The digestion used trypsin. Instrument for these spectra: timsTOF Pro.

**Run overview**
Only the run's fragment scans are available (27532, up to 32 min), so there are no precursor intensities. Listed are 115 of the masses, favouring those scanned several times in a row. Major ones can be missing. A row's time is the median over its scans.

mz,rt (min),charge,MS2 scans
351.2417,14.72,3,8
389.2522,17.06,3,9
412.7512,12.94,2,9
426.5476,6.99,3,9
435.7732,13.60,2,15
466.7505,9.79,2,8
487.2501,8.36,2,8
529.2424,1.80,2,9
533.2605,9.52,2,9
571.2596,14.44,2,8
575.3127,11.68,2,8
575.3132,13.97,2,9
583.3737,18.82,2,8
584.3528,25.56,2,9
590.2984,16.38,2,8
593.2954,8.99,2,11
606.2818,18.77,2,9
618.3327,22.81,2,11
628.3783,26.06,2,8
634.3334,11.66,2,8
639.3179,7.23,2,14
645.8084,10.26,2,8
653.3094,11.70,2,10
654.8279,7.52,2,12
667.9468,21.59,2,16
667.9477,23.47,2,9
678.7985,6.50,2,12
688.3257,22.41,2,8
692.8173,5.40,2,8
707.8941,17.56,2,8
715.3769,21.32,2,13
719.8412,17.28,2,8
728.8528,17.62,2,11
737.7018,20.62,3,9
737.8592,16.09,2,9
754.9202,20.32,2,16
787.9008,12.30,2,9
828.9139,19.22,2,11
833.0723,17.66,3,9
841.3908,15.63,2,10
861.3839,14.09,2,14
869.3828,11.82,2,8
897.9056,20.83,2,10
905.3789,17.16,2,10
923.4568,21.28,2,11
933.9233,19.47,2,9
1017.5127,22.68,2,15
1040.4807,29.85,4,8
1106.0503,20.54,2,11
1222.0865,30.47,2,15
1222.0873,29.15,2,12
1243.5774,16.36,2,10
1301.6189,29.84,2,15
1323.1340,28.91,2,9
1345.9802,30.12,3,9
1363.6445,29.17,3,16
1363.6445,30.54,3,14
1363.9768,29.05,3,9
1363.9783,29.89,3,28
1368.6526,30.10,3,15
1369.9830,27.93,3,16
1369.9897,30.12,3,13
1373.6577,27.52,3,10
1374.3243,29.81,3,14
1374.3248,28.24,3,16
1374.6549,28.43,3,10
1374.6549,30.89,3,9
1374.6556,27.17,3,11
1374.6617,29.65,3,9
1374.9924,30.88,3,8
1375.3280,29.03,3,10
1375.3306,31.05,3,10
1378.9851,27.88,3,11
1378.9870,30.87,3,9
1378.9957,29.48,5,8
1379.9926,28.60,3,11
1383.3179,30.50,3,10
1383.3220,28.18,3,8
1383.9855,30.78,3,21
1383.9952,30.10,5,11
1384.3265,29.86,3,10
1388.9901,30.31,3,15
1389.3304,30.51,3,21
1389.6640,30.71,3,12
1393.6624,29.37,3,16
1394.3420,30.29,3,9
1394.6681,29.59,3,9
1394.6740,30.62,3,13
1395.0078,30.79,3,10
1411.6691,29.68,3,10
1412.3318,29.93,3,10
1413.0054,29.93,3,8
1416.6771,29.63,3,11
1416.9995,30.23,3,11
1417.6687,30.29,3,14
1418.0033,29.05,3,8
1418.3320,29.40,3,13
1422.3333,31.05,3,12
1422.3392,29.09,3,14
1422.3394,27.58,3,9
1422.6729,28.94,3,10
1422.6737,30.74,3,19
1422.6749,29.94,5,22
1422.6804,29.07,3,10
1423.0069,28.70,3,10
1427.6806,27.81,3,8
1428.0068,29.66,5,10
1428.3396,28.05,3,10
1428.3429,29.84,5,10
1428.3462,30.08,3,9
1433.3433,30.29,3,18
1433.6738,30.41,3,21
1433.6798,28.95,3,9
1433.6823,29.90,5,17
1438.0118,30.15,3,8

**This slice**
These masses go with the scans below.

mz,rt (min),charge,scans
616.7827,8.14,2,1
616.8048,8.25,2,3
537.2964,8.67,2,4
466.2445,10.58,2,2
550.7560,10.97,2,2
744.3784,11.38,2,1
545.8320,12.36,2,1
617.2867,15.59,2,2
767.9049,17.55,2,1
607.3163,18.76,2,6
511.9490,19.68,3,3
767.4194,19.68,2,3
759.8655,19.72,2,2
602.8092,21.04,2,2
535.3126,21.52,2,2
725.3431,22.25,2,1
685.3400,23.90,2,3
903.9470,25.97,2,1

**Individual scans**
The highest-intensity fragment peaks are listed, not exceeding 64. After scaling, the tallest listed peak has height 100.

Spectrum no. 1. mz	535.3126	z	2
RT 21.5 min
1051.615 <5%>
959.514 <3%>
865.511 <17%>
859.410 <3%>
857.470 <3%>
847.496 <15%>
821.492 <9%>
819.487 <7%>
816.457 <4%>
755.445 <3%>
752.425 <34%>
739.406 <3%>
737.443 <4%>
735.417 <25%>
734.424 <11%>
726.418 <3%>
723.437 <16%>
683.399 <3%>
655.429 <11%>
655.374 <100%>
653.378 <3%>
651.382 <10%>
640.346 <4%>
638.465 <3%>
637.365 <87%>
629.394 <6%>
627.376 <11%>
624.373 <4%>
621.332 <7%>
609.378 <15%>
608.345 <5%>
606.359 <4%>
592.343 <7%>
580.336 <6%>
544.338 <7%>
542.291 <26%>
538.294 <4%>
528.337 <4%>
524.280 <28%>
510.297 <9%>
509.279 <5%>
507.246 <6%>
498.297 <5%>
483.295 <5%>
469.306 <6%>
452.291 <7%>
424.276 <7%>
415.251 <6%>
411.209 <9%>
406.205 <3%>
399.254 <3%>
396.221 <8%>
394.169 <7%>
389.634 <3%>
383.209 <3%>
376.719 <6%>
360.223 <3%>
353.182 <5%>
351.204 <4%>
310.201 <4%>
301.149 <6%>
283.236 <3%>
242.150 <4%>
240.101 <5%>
ID: LQQATLPIVS 0.99
Assigned peaks: b2 242.15 | int QAT 301.15 | b3-NH3 353.18 | y4 415.25 | b5-H2O 524.28 | y5 528.34 | b5 542.29 | a6 627.38 | b6-H2O 637.37 | b6 655.37 | b7-H2O 734.42 | b7 752.43 | b8-H2O 847.50 | b8 865.51

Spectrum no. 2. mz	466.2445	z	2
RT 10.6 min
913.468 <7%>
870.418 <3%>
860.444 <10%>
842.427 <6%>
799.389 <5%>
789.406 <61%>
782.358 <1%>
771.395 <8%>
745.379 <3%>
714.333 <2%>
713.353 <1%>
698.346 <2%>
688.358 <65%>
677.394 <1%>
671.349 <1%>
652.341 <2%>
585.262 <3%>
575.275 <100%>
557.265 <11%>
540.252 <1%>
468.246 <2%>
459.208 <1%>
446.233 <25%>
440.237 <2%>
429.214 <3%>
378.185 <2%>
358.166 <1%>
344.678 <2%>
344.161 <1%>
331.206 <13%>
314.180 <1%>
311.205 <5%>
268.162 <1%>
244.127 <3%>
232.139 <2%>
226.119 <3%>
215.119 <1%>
ID: AATLEDVGR 0.99
Assigned peaks: b3-H2O 226.12 | y2 232.14 | b3 244.13 | y3-NH3 314.18 | y3 331.21 | y4 446.23 | int TLED 459.21 | b5-H2O 468.25 | y5-H2O 557.27 | y5 575.28 | y6 688.36 | y7-H2O 771.40 | y7 789.41 | y8-H2O 842.43 | y8 860.44

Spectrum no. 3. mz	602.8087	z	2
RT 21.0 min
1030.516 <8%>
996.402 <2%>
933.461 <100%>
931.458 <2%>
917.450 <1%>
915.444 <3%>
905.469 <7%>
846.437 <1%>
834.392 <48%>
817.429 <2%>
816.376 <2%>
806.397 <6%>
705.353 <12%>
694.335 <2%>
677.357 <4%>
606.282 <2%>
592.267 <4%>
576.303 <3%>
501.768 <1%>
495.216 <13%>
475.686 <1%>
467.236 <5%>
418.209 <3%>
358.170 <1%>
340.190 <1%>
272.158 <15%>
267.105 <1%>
ID: DLEHPIEVPVG 0.99
Assigned peaks: int EH 267.11 | y3 272.16 | b8^2 467.24 | b4 495.22 | b5 592.27 | a6 677.36 | b6 705.35 | a7 806.40 | b7-H2O 816.38 | b7 834.39 | a8 905.47 | b8-H2O 915.44 | b8 933.46 | b9 1030.52

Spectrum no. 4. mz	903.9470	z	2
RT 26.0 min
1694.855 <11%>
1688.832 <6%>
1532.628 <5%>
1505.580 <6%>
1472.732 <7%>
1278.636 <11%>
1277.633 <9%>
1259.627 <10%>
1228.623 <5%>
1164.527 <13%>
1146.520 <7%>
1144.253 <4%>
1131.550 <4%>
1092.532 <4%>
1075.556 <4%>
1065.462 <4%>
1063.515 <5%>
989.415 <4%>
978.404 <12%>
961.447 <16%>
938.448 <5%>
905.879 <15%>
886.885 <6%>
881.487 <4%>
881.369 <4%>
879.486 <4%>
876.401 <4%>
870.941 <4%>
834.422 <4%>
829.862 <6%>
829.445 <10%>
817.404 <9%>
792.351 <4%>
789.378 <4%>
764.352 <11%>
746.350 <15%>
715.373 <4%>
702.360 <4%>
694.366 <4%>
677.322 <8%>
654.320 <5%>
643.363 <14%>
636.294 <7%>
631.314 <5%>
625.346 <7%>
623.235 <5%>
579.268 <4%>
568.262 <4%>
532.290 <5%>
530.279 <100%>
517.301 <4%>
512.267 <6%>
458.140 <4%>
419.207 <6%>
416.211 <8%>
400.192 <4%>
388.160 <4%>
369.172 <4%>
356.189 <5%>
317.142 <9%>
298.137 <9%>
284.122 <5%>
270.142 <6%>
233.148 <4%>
ID: STQVYGQDVWLPAETL 0.99
Assigned peaks: y2 233.15 | int PAE 298.14 | b3 317.14 | b4 416.21 | y5-H2O 512.27 | y5 530.28 | b5 579.27 | y6-H2O 625.35 | b6 636.29 | y6 643.36 | b7-H2O 746.35 | b7 764.35 | y7 829.45 | b10-H2O 1146.52 | b10 1164.53 | y11 1228.62 | y13-H2O 1472.73

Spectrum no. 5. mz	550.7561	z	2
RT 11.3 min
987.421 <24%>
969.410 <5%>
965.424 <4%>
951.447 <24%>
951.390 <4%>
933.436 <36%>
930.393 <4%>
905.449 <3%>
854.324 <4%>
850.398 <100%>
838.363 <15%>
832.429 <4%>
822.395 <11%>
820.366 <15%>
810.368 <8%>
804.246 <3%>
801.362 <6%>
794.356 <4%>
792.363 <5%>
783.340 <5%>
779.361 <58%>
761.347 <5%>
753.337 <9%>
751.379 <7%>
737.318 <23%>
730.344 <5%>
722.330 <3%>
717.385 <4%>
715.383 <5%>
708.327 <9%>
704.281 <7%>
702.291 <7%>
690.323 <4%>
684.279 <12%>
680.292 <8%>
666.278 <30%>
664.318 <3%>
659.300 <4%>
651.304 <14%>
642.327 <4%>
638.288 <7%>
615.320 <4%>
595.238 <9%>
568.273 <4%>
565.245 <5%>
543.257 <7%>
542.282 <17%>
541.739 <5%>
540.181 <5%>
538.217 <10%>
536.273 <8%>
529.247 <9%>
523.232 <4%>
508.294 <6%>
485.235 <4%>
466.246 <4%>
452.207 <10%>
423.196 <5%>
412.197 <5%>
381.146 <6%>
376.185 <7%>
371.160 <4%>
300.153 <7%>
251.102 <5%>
ID: IGEVHDGAATM 0.99
Assigned peaks: y2 251.10 | b3 300.15 | int HDGA 381.15 | int GEVH 423.20 | b5 536.27 | b6 651.30 | y7-H2O 684.28 | b7-H2O 690.32 | y7 702.29 | b7 708.33 | b8-H2O 761.35 | b8 779.36 | y8-H2O 783.34 | b9 850.40 | y9 930.39 | b10-H2O 933.44 | b10 951.45 | y10-H2O 969.41 | y10 987.42

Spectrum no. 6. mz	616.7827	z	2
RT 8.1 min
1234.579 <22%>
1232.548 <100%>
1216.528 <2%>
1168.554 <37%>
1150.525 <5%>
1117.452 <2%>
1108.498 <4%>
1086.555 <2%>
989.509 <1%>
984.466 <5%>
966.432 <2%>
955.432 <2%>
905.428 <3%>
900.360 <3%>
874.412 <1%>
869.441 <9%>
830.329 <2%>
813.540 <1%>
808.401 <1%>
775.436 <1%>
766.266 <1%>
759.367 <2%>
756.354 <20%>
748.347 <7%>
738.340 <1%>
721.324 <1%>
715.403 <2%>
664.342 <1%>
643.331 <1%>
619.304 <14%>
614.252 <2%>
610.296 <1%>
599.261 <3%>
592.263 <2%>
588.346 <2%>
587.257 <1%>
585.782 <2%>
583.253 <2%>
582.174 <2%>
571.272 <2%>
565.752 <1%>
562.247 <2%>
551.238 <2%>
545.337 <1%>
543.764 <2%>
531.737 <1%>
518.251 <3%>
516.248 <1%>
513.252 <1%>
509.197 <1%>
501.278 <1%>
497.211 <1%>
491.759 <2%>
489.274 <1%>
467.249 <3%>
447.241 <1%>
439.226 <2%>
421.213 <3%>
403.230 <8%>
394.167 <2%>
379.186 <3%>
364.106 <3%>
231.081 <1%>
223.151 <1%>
ID: M[Oxidation]TDLHTDVER 0.99
Assigned peaks: b2-H2O 231.08 | y3 403.23 | y4 518.25 | b5 614.25 | y5 619.30 | y6-H2O 738.34 | y6 756.35 | b7 830.33 | y7 869.44 | y8 984.47 | precursor 1232.55

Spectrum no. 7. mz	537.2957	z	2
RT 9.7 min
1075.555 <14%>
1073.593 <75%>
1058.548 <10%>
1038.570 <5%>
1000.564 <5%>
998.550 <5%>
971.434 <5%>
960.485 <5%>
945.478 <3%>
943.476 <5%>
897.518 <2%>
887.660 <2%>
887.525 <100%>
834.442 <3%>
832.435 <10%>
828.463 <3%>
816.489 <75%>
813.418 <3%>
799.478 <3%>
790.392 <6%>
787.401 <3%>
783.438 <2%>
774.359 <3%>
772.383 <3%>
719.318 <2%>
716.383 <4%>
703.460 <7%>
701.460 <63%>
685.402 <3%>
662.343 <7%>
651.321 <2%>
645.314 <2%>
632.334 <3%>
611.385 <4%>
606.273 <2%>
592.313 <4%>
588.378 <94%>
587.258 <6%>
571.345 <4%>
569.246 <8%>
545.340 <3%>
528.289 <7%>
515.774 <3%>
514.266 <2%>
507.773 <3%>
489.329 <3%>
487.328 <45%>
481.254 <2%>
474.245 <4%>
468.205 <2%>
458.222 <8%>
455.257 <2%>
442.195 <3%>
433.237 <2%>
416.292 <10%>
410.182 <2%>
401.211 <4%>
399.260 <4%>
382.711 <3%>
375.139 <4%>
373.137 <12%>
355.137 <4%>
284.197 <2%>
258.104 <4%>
ID: GEADITAIKR 0.99
Assigned peaks: b3 258.10 | b4 373.14 | y3-NH3 399.26 | y3 416.29 | b5-H2O 468.21 | y4 487.33 | precursor-H2O^2 528.29 | b6-H2O 569.25 | y5-NH3 571.35 | b6 587.26 | y5 588.38 | y6 701.46 | y7-NH3 799.48 | y7 816.49 | y8 887.53 | y9-H2O 998.55

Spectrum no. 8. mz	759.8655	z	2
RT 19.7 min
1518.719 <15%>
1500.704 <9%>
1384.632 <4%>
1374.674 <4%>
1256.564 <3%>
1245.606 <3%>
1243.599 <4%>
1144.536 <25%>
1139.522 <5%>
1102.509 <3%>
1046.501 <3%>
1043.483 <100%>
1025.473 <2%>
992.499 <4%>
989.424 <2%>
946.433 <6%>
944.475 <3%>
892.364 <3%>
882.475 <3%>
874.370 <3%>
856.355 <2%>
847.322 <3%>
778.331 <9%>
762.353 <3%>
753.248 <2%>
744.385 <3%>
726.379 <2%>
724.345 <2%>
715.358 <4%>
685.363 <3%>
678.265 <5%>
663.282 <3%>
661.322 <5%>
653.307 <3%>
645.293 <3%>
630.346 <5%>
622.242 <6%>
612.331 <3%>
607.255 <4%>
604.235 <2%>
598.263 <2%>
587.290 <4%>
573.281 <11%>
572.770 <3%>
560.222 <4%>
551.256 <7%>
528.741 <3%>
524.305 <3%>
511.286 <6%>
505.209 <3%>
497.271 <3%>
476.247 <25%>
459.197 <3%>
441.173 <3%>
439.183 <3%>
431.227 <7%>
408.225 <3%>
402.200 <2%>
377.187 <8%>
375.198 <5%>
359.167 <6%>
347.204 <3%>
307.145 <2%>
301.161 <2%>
ID: GFAVTPPELTKDDE 0.90
Assigned peaks: a4 347.20 | b4 375.20 | b5 476.25 | y10^2 572.77 | y5 607.26 | y8 946.43 | y9-H2O 1025.47 | y9 1043.48 | y10 1144.54 | y11 1243.60 | precursor 1518.72

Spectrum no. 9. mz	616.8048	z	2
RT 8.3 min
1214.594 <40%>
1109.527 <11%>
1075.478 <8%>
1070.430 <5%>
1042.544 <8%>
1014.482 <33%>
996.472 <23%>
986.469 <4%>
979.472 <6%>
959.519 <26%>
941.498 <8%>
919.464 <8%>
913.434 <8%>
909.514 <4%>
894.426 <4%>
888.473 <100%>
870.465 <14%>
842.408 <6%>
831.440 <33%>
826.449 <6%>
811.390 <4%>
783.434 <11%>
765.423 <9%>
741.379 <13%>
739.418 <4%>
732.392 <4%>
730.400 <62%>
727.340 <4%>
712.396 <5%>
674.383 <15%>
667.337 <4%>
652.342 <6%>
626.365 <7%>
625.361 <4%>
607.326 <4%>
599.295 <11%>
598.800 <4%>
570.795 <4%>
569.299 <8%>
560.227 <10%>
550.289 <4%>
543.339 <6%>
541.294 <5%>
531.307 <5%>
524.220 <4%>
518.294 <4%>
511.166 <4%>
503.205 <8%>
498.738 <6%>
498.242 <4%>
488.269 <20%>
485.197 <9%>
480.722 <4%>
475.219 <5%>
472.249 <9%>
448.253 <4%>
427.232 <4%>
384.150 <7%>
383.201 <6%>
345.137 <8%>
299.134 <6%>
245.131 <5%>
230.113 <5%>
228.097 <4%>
ID: GDTAGTGGKPATLS 0.99
Assigned peaks: int TAG 230.11 | b4 345.14 | b5-H2O 384.15 | b6-H2O 485.20 | y5 488.27 | b12-H2O^2 498.74 | b6 503.21 | b7 560.23 | y8-H2O 712.40 | b9-H2O 727.34 | y8 730.40 | y9 831.44 | b10 842.41 | y10-H2O 870.47 | y10 888.47 | b11 913.43 | y11-H2O 941.50 | y11 959.52 | b12-H2O 996.47 | b12 1014.48 | y12-H2O 1042.54

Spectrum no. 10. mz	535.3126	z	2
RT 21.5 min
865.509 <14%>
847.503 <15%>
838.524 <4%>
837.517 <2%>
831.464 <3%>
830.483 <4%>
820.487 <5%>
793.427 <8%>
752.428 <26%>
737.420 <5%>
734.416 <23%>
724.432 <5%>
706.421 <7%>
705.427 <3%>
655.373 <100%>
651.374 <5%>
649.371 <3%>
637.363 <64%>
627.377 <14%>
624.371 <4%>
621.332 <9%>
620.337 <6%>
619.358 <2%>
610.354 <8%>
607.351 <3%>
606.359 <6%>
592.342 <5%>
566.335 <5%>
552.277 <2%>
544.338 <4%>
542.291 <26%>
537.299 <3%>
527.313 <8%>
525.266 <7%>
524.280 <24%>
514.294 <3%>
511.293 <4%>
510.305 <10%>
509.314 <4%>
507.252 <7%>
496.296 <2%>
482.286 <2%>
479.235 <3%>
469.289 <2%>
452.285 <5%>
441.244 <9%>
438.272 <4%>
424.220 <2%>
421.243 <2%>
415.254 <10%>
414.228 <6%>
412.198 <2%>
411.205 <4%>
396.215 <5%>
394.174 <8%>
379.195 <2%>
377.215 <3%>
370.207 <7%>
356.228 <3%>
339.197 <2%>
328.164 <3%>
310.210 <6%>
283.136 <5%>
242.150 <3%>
Same precursor as scan 1 and at about the same time. Shared peaks include that scan's b2, b5, b6, b7, b8 and y4.
ID: LQQATLPIVS 0.95
Assigned peaks: b2 242.15 | int PIV 310.21 | b3 370.21 | y4 415.25 | b4-NH3 424.22 | b4 441.24 | a5 514.29 | b5-H2O 524.28 | b5-NH3 525.27 | b5 542.29 | a6 627.38 | b6-H2O 637.36 | b6 655.37 | a7 724.43 | b7-H2O 734.42 | b7 752.43 | a8 837.52 | b8-H2O 847.50 | b8 865.51

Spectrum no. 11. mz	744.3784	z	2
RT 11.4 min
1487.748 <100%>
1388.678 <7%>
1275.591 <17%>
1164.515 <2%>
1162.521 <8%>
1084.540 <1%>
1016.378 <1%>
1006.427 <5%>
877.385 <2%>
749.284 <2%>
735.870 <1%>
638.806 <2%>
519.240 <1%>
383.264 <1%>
ID: VLLGVEKDDDEQK 0.99
Assigned peaks: b4 383.26 | y4 519.24 | precursor-NH3^2 735.87 | y6 749.28 | y7 877.39 | y8 1006.43 | b10 1084.54 | y10 1162.52 | y11 1275.59 | y12 1388.68 | precursor 1487.75

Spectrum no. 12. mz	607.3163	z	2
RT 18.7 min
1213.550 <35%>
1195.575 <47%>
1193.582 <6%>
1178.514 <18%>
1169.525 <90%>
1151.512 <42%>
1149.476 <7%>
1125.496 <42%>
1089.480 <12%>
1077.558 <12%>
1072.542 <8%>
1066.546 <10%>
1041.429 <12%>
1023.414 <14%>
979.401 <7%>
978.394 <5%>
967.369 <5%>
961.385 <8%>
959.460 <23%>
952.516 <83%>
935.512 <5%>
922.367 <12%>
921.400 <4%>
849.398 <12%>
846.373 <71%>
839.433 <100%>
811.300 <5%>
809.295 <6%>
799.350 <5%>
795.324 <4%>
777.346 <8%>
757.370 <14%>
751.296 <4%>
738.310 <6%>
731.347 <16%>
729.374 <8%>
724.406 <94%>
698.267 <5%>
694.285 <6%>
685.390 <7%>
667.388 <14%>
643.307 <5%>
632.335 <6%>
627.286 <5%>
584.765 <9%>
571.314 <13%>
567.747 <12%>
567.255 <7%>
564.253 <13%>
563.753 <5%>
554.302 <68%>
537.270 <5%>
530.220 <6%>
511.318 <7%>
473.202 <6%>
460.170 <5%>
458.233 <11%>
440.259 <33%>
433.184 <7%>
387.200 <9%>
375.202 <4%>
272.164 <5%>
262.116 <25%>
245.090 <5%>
ID: FNLDGINPAPR 0.99
Assigned peaks: b2-NH3 245.09 | b2 262.12 | b3 375.20 | y4 440.26 | b4-NH3 473.20 | b5-NH3 530.22 | y5-NH3 537.27 | y5 554.30 | b6-NH3 643.31 | y6 667.39 | y7 724.41 | y8 839.43 | y9 952.52

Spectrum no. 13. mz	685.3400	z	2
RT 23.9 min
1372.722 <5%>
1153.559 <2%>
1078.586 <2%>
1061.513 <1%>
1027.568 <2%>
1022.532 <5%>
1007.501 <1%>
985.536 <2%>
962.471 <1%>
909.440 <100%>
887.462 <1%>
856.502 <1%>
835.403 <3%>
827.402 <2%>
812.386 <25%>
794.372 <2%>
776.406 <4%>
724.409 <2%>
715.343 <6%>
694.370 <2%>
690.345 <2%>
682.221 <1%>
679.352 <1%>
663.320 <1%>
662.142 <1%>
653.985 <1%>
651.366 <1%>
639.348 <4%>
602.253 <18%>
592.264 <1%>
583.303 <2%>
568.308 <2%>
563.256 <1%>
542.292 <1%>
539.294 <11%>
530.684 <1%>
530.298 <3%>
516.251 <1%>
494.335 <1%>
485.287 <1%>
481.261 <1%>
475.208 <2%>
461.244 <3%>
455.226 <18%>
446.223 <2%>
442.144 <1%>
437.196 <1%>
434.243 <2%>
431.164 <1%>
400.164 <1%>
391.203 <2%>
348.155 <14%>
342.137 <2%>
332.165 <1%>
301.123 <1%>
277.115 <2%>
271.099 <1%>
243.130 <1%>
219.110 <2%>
ID: AFELPPLPYAHD 0.99
Assigned peaks: b2 219.11 | int EL 243.13 | y2 271.10 | int FE 277.12 | y3 342.14 | b3 348.16 | y8-H2O^2 446.22 | y8^2 455.23 | b4 461.24 | int PLPYA 542.29 | int PPLPY 568.31 | y5 602.25 | int PPLPYA 639.35 | int PLPYAH 679.35 | y6 715.34 | y7-H2O 794.37 | y7 812.39 | y8 909.44 | y9 1022.53

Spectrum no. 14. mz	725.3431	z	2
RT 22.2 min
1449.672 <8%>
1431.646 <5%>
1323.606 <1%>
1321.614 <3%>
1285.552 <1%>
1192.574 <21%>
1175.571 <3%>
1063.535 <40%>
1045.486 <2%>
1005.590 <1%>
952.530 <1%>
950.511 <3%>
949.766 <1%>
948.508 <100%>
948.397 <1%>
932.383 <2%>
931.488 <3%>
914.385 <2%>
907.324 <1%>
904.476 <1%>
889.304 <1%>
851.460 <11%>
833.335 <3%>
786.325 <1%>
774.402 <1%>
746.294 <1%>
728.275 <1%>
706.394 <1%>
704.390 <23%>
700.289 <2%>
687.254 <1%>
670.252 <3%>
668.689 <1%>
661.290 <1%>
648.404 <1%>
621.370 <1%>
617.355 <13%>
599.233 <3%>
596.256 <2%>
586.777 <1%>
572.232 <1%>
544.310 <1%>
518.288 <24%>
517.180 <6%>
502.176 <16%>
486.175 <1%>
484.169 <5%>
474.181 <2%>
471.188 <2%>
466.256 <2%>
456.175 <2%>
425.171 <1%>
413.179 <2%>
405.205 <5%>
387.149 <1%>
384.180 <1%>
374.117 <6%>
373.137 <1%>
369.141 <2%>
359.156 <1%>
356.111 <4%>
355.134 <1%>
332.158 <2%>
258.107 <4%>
ID: GAEEDPFSVLTER 0.99
Assigned peaks: b3 258.11 | int PFS 332.16 | a4 359.16 | b4-H2O 369.14 | int EED 374.12 | b4 387.15 | y3 405.21 | a5 474.18 | b5-H2O 484.17 | b5 502.18 | y4 518.29 | int PFSVL 544.31 | b6 599.23 | y5 617.36 | y6 704.39 | b7-H2O 728.28 | b7 746.29 | b8 833.34 | y7 851.46 | b9-H2O 914.39 | y8-NH3 931.49 | b9 932.38 | y8 948.51 | b10 1045.49 | y9 1063.54 | y10-NH3 1175.57 | y10 1192.57 | y11 1321.61 | precursor 1449.67

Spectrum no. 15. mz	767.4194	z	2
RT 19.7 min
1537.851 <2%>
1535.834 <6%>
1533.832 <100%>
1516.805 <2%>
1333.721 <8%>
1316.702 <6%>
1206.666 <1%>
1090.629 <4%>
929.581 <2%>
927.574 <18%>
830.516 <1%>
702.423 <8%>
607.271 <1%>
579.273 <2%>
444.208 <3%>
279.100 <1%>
ID: SIQDYPKPGILFR 0.90
Assigned peaks: b4 444.21 | a5 579.27 | b5 607.27 | y6 702.42 | y7 830.52 | y8 927.57 | y9 1090.63 | y11-NH3 1316.70 | y11 1333.72 | precursor 1533.83

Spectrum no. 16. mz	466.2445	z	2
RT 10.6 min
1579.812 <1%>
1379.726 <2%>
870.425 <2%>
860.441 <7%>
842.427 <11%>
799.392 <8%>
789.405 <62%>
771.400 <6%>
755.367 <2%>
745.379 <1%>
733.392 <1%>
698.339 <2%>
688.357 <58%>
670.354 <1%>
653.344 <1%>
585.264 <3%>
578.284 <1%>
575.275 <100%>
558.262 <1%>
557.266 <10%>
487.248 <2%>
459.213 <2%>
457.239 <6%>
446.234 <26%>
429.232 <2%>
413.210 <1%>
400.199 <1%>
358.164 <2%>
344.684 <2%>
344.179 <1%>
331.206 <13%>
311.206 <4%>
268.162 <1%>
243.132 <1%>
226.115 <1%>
The same precursor as scan 2 and at about the same time. The peaks in common include that scan's y3, y4, y5, y6, y7 and y8.
ID: AATLEDVGR 0.99
Assigned peaks: b3-H2O 226.12 | int LE 243.13 | y3 331.21 | int TLE 344.18 | y6^2 344.68 | y4 446.23 | precursor-H2O^2 457.24 | y5-H2O 557.27 | y5 575.28 | y6-H2O 670.35 | y6 688.36 | y7-H2O 771.40 | y7 789.41 | y8-H2O 842.43 | y8 860.44

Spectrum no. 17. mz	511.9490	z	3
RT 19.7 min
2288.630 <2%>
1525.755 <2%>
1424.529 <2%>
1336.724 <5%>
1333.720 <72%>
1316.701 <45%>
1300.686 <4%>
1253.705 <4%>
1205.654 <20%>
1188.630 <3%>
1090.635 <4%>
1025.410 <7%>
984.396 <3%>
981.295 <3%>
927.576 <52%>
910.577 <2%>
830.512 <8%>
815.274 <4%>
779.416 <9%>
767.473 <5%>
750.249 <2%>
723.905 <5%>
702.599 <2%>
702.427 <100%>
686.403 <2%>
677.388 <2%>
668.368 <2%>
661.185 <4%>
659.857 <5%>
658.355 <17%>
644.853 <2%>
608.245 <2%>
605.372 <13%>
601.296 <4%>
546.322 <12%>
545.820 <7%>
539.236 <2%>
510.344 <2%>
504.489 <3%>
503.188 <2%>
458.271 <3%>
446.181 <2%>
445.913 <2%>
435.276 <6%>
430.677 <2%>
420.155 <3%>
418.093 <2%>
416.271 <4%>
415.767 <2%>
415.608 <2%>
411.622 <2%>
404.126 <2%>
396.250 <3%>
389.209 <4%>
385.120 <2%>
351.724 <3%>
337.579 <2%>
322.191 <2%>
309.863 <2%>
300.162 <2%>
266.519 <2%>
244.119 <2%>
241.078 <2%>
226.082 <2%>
The same neutral mass as scan 15, in a different charge state and at about the same time. Shared peaks include scan 15's y6, y7, y8, y9 and y11.
ID: SIQDYPKPGILFR 0.99
Assigned peaks: y2 322.19 | y6^2 351.72 | y7^2 415.77 | y3 435.28 | y9^2 545.82 | y5 605.37 | y11-H2O^2 658.36 | y6 702.43 | y12^2 723.91 | y7 830.51 | y8 927.58 | y9 1090.64 | y10-NH3 1188.63 | y10 1205.65 | y11-NH3 1316.70 | y11 1333.72

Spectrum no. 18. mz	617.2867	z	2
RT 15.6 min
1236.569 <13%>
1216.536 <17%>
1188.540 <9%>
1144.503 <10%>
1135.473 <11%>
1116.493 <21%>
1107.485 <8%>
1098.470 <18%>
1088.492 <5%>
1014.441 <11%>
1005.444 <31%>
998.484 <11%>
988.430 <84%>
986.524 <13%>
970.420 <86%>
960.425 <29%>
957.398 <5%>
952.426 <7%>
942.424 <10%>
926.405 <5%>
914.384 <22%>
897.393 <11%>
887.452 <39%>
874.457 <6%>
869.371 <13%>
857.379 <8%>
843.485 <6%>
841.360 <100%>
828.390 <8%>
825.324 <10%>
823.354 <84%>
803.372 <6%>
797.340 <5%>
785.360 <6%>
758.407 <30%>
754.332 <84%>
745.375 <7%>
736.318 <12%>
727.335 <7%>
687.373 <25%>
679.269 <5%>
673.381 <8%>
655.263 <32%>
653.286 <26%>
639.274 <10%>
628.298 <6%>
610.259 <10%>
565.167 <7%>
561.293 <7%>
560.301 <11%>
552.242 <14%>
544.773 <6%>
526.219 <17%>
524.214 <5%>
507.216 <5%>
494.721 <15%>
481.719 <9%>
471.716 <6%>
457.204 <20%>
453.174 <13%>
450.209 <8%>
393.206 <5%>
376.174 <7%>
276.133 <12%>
ID: TTGEHEVSFQV 0.99
Assigned peaks: int FQ 276.13 | y3 393.21 | b9^2 494.72 | b5 526.22 | y5-H2O 561.29 | b6 655.26 | b7-H2O 736.32 | b7 754.33 | b8-H2O 823.35 | y7-NH3 828.39 | b8 841.36 | b9-H2O 970.42 | b9 988.43 | y9-NH3 1014.44 | a10 1088.49 | b10-H2O 1098.47 | b10 1116.49

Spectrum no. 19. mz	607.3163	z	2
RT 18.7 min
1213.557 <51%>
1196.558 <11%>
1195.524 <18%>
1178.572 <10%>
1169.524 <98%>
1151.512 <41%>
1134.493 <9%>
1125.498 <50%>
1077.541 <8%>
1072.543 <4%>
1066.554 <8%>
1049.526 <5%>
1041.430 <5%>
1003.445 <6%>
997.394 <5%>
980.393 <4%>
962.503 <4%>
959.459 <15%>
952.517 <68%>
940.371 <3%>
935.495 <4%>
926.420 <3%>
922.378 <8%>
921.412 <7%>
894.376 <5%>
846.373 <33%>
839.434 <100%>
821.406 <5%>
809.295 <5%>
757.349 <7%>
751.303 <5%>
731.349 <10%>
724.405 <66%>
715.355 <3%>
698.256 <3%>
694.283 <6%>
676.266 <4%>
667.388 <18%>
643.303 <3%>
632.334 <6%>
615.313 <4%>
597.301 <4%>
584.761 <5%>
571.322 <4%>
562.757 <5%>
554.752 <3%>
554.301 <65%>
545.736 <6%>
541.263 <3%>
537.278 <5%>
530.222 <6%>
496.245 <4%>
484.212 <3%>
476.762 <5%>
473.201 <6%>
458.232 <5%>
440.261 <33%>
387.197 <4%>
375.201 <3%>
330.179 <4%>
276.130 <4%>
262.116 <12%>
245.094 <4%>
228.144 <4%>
The same precursor as scan 12 and at about the same time. The peaks in common include that scan's b2, b3, y4, y5, y6, y7, y8 and y9.
ID: FNLDGINPAPR 0.99
Assigned peaks: b2-NH3 245.09 | b2 262.12 | b3 375.20 | y4 440.26 | b4-NH3 473.20 | y9^2 476.76 | b5-NH3 530.22 | y5-NH3 537.28 | y5 554.30 | b6-NH3 643.30 | y6 667.39 | y7 724.41 | b7-NH3 757.35 | y8 839.43 | y9-NH3 935.50 | y9 952.52 | y10-NH3 1049.53 | y10 1066.55

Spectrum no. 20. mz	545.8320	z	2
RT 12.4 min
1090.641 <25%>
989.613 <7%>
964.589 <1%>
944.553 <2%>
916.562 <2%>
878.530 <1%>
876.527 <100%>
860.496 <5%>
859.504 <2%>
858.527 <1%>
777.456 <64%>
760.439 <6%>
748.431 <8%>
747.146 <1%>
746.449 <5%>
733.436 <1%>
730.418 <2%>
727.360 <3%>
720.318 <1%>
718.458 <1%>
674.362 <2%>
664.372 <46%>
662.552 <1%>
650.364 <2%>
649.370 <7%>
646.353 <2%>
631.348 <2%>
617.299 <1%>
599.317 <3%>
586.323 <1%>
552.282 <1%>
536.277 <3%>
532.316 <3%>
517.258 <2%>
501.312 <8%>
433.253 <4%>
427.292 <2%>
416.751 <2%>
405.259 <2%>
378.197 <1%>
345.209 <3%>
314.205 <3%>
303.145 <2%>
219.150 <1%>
ID: TLVLYRPTK 0.99
Assigned peaks: b3 314.21 | y3 345.21 | b4 427.29 | int LYR 433.25 | y4 501.31 | y5-H2O 646.35 | y5 664.37 | a6 718.46 | b6 746.45 | y6-NH3 760.44 | y6 777.46 | y7-H2O 858.53 | y7-NH3 859.50 | y7 876.53 | a8 916.56 | b8 944.55 | y8 989.61

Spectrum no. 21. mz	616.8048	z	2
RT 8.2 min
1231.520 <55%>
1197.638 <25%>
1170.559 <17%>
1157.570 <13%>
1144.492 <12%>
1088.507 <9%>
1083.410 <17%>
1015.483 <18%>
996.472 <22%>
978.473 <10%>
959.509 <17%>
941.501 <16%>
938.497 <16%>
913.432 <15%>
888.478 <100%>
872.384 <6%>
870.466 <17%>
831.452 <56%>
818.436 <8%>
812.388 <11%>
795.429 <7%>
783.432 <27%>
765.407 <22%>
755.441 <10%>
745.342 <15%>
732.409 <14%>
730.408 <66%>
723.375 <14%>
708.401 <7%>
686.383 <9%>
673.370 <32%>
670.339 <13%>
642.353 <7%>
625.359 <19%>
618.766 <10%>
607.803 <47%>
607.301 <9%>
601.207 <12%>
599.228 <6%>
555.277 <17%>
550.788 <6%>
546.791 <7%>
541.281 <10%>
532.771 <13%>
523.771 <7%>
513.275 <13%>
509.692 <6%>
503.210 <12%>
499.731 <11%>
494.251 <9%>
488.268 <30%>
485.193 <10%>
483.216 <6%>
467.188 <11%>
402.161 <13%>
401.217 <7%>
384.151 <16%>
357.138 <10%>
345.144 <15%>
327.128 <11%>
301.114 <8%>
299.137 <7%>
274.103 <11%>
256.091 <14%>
The same precursor as scan 9 and at about the same time. Recurring here: scan 9's b4, b6, b11, y5, y8, y9, y10 and y11.
ID: GDTAGTGGKPATLS 0.90
Assigned peaks: b3-H2O 256.09 | b3 274.10 | b4-H2O 327.13 | b4 345.14 | b5-H2O 384.15 | b5 402.16 | b6-H2O 485.19 | y5 488.27 | b6 503.21 | b13-H2O^2 555.28 | precursor-H2O^2 607.80 | y8 730.41 | b9 745.34 | y9 831.45 | y10-H2O 870.47 | y10 888.48 | b11 913.43 | y11-H2O 941.50 | y11 959.51 | b12-H2O 996.47 | y13-H2O 1157.57

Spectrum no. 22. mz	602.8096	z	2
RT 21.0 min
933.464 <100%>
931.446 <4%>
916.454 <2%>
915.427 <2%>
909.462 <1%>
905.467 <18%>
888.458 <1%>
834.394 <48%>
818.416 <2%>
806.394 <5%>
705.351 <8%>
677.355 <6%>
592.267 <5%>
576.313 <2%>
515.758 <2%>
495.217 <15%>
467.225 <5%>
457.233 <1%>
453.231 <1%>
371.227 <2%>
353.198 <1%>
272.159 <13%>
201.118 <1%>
Same precursor as scan 3 and at about the same time. Recurring here: scan 3's b4, b5, b6, b7, b8 and y3.
ID: DLEHPIEVPVG 0.99
Assigned peaks: y3 272.16 | y4 371.23 | a4 467.23 | b4 495.22 | b9^2 515.76 | b5 592.27 | a6 677.36 | b6 705.35 | a7 806.39 | b7 834.39 | a8 905.47 | b8 933.46

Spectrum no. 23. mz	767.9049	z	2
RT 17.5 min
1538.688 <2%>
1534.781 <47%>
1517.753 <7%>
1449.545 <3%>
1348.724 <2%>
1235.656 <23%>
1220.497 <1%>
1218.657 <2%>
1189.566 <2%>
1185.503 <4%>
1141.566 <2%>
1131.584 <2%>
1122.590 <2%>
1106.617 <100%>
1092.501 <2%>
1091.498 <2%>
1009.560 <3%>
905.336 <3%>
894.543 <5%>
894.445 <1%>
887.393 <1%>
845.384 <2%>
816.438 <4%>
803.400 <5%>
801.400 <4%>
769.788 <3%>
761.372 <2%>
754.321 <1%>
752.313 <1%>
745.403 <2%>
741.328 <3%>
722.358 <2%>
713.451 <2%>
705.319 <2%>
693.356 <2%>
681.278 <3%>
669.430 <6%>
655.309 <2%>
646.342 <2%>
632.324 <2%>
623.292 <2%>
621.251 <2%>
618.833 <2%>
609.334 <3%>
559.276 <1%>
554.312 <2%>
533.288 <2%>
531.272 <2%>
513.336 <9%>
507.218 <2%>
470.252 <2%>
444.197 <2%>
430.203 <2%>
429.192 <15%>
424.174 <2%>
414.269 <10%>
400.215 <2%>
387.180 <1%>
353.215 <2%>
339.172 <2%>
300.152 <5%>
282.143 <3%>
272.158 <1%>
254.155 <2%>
ID: EGIEPDQPGVVGPIK 0.99
Assigned peaks: a3 272.16 | b3-H2O 282.14 | b3 300.15 | int PGVV 353.22 | y4 414.27 | b4 429.19 | y5 513.34 | y12-H2O^2 609.33 | y7 669.43 | b7-NH3 752.31 | y9 894.54 | y10 1009.56 | y11 1106.62 | y12-NH3 1218.66 | y12 1235.66 | y13 1348.72

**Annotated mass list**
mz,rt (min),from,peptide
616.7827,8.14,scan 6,M[Oxidation]TDLHTDVER
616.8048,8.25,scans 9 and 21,GDTAGTGGKPATLS
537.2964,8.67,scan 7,GEADITAIKR
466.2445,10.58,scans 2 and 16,AATLEDVGR
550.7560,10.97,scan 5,IGEVHDGAATM
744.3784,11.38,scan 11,VLLGVEKDDDEQK
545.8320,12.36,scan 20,TLVLYRPTK
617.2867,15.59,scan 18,TTGEHEVSFQV
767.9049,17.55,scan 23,EGIEPDQPGVVGPIK
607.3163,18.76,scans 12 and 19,FNLDGINPAPR
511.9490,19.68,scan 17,SIQDYPKPGILFR
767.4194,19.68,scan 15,SIQDYPKPGILFR
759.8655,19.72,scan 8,GFAVTPPELTKDDE
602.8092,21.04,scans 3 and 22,DLEHPIEVPVG
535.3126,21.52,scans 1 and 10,LQQATLPIVS
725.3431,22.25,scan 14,GAEEDPFSVLTER
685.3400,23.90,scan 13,AFELPPLPYAHD
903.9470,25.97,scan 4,STQVYGQDVWLPAETL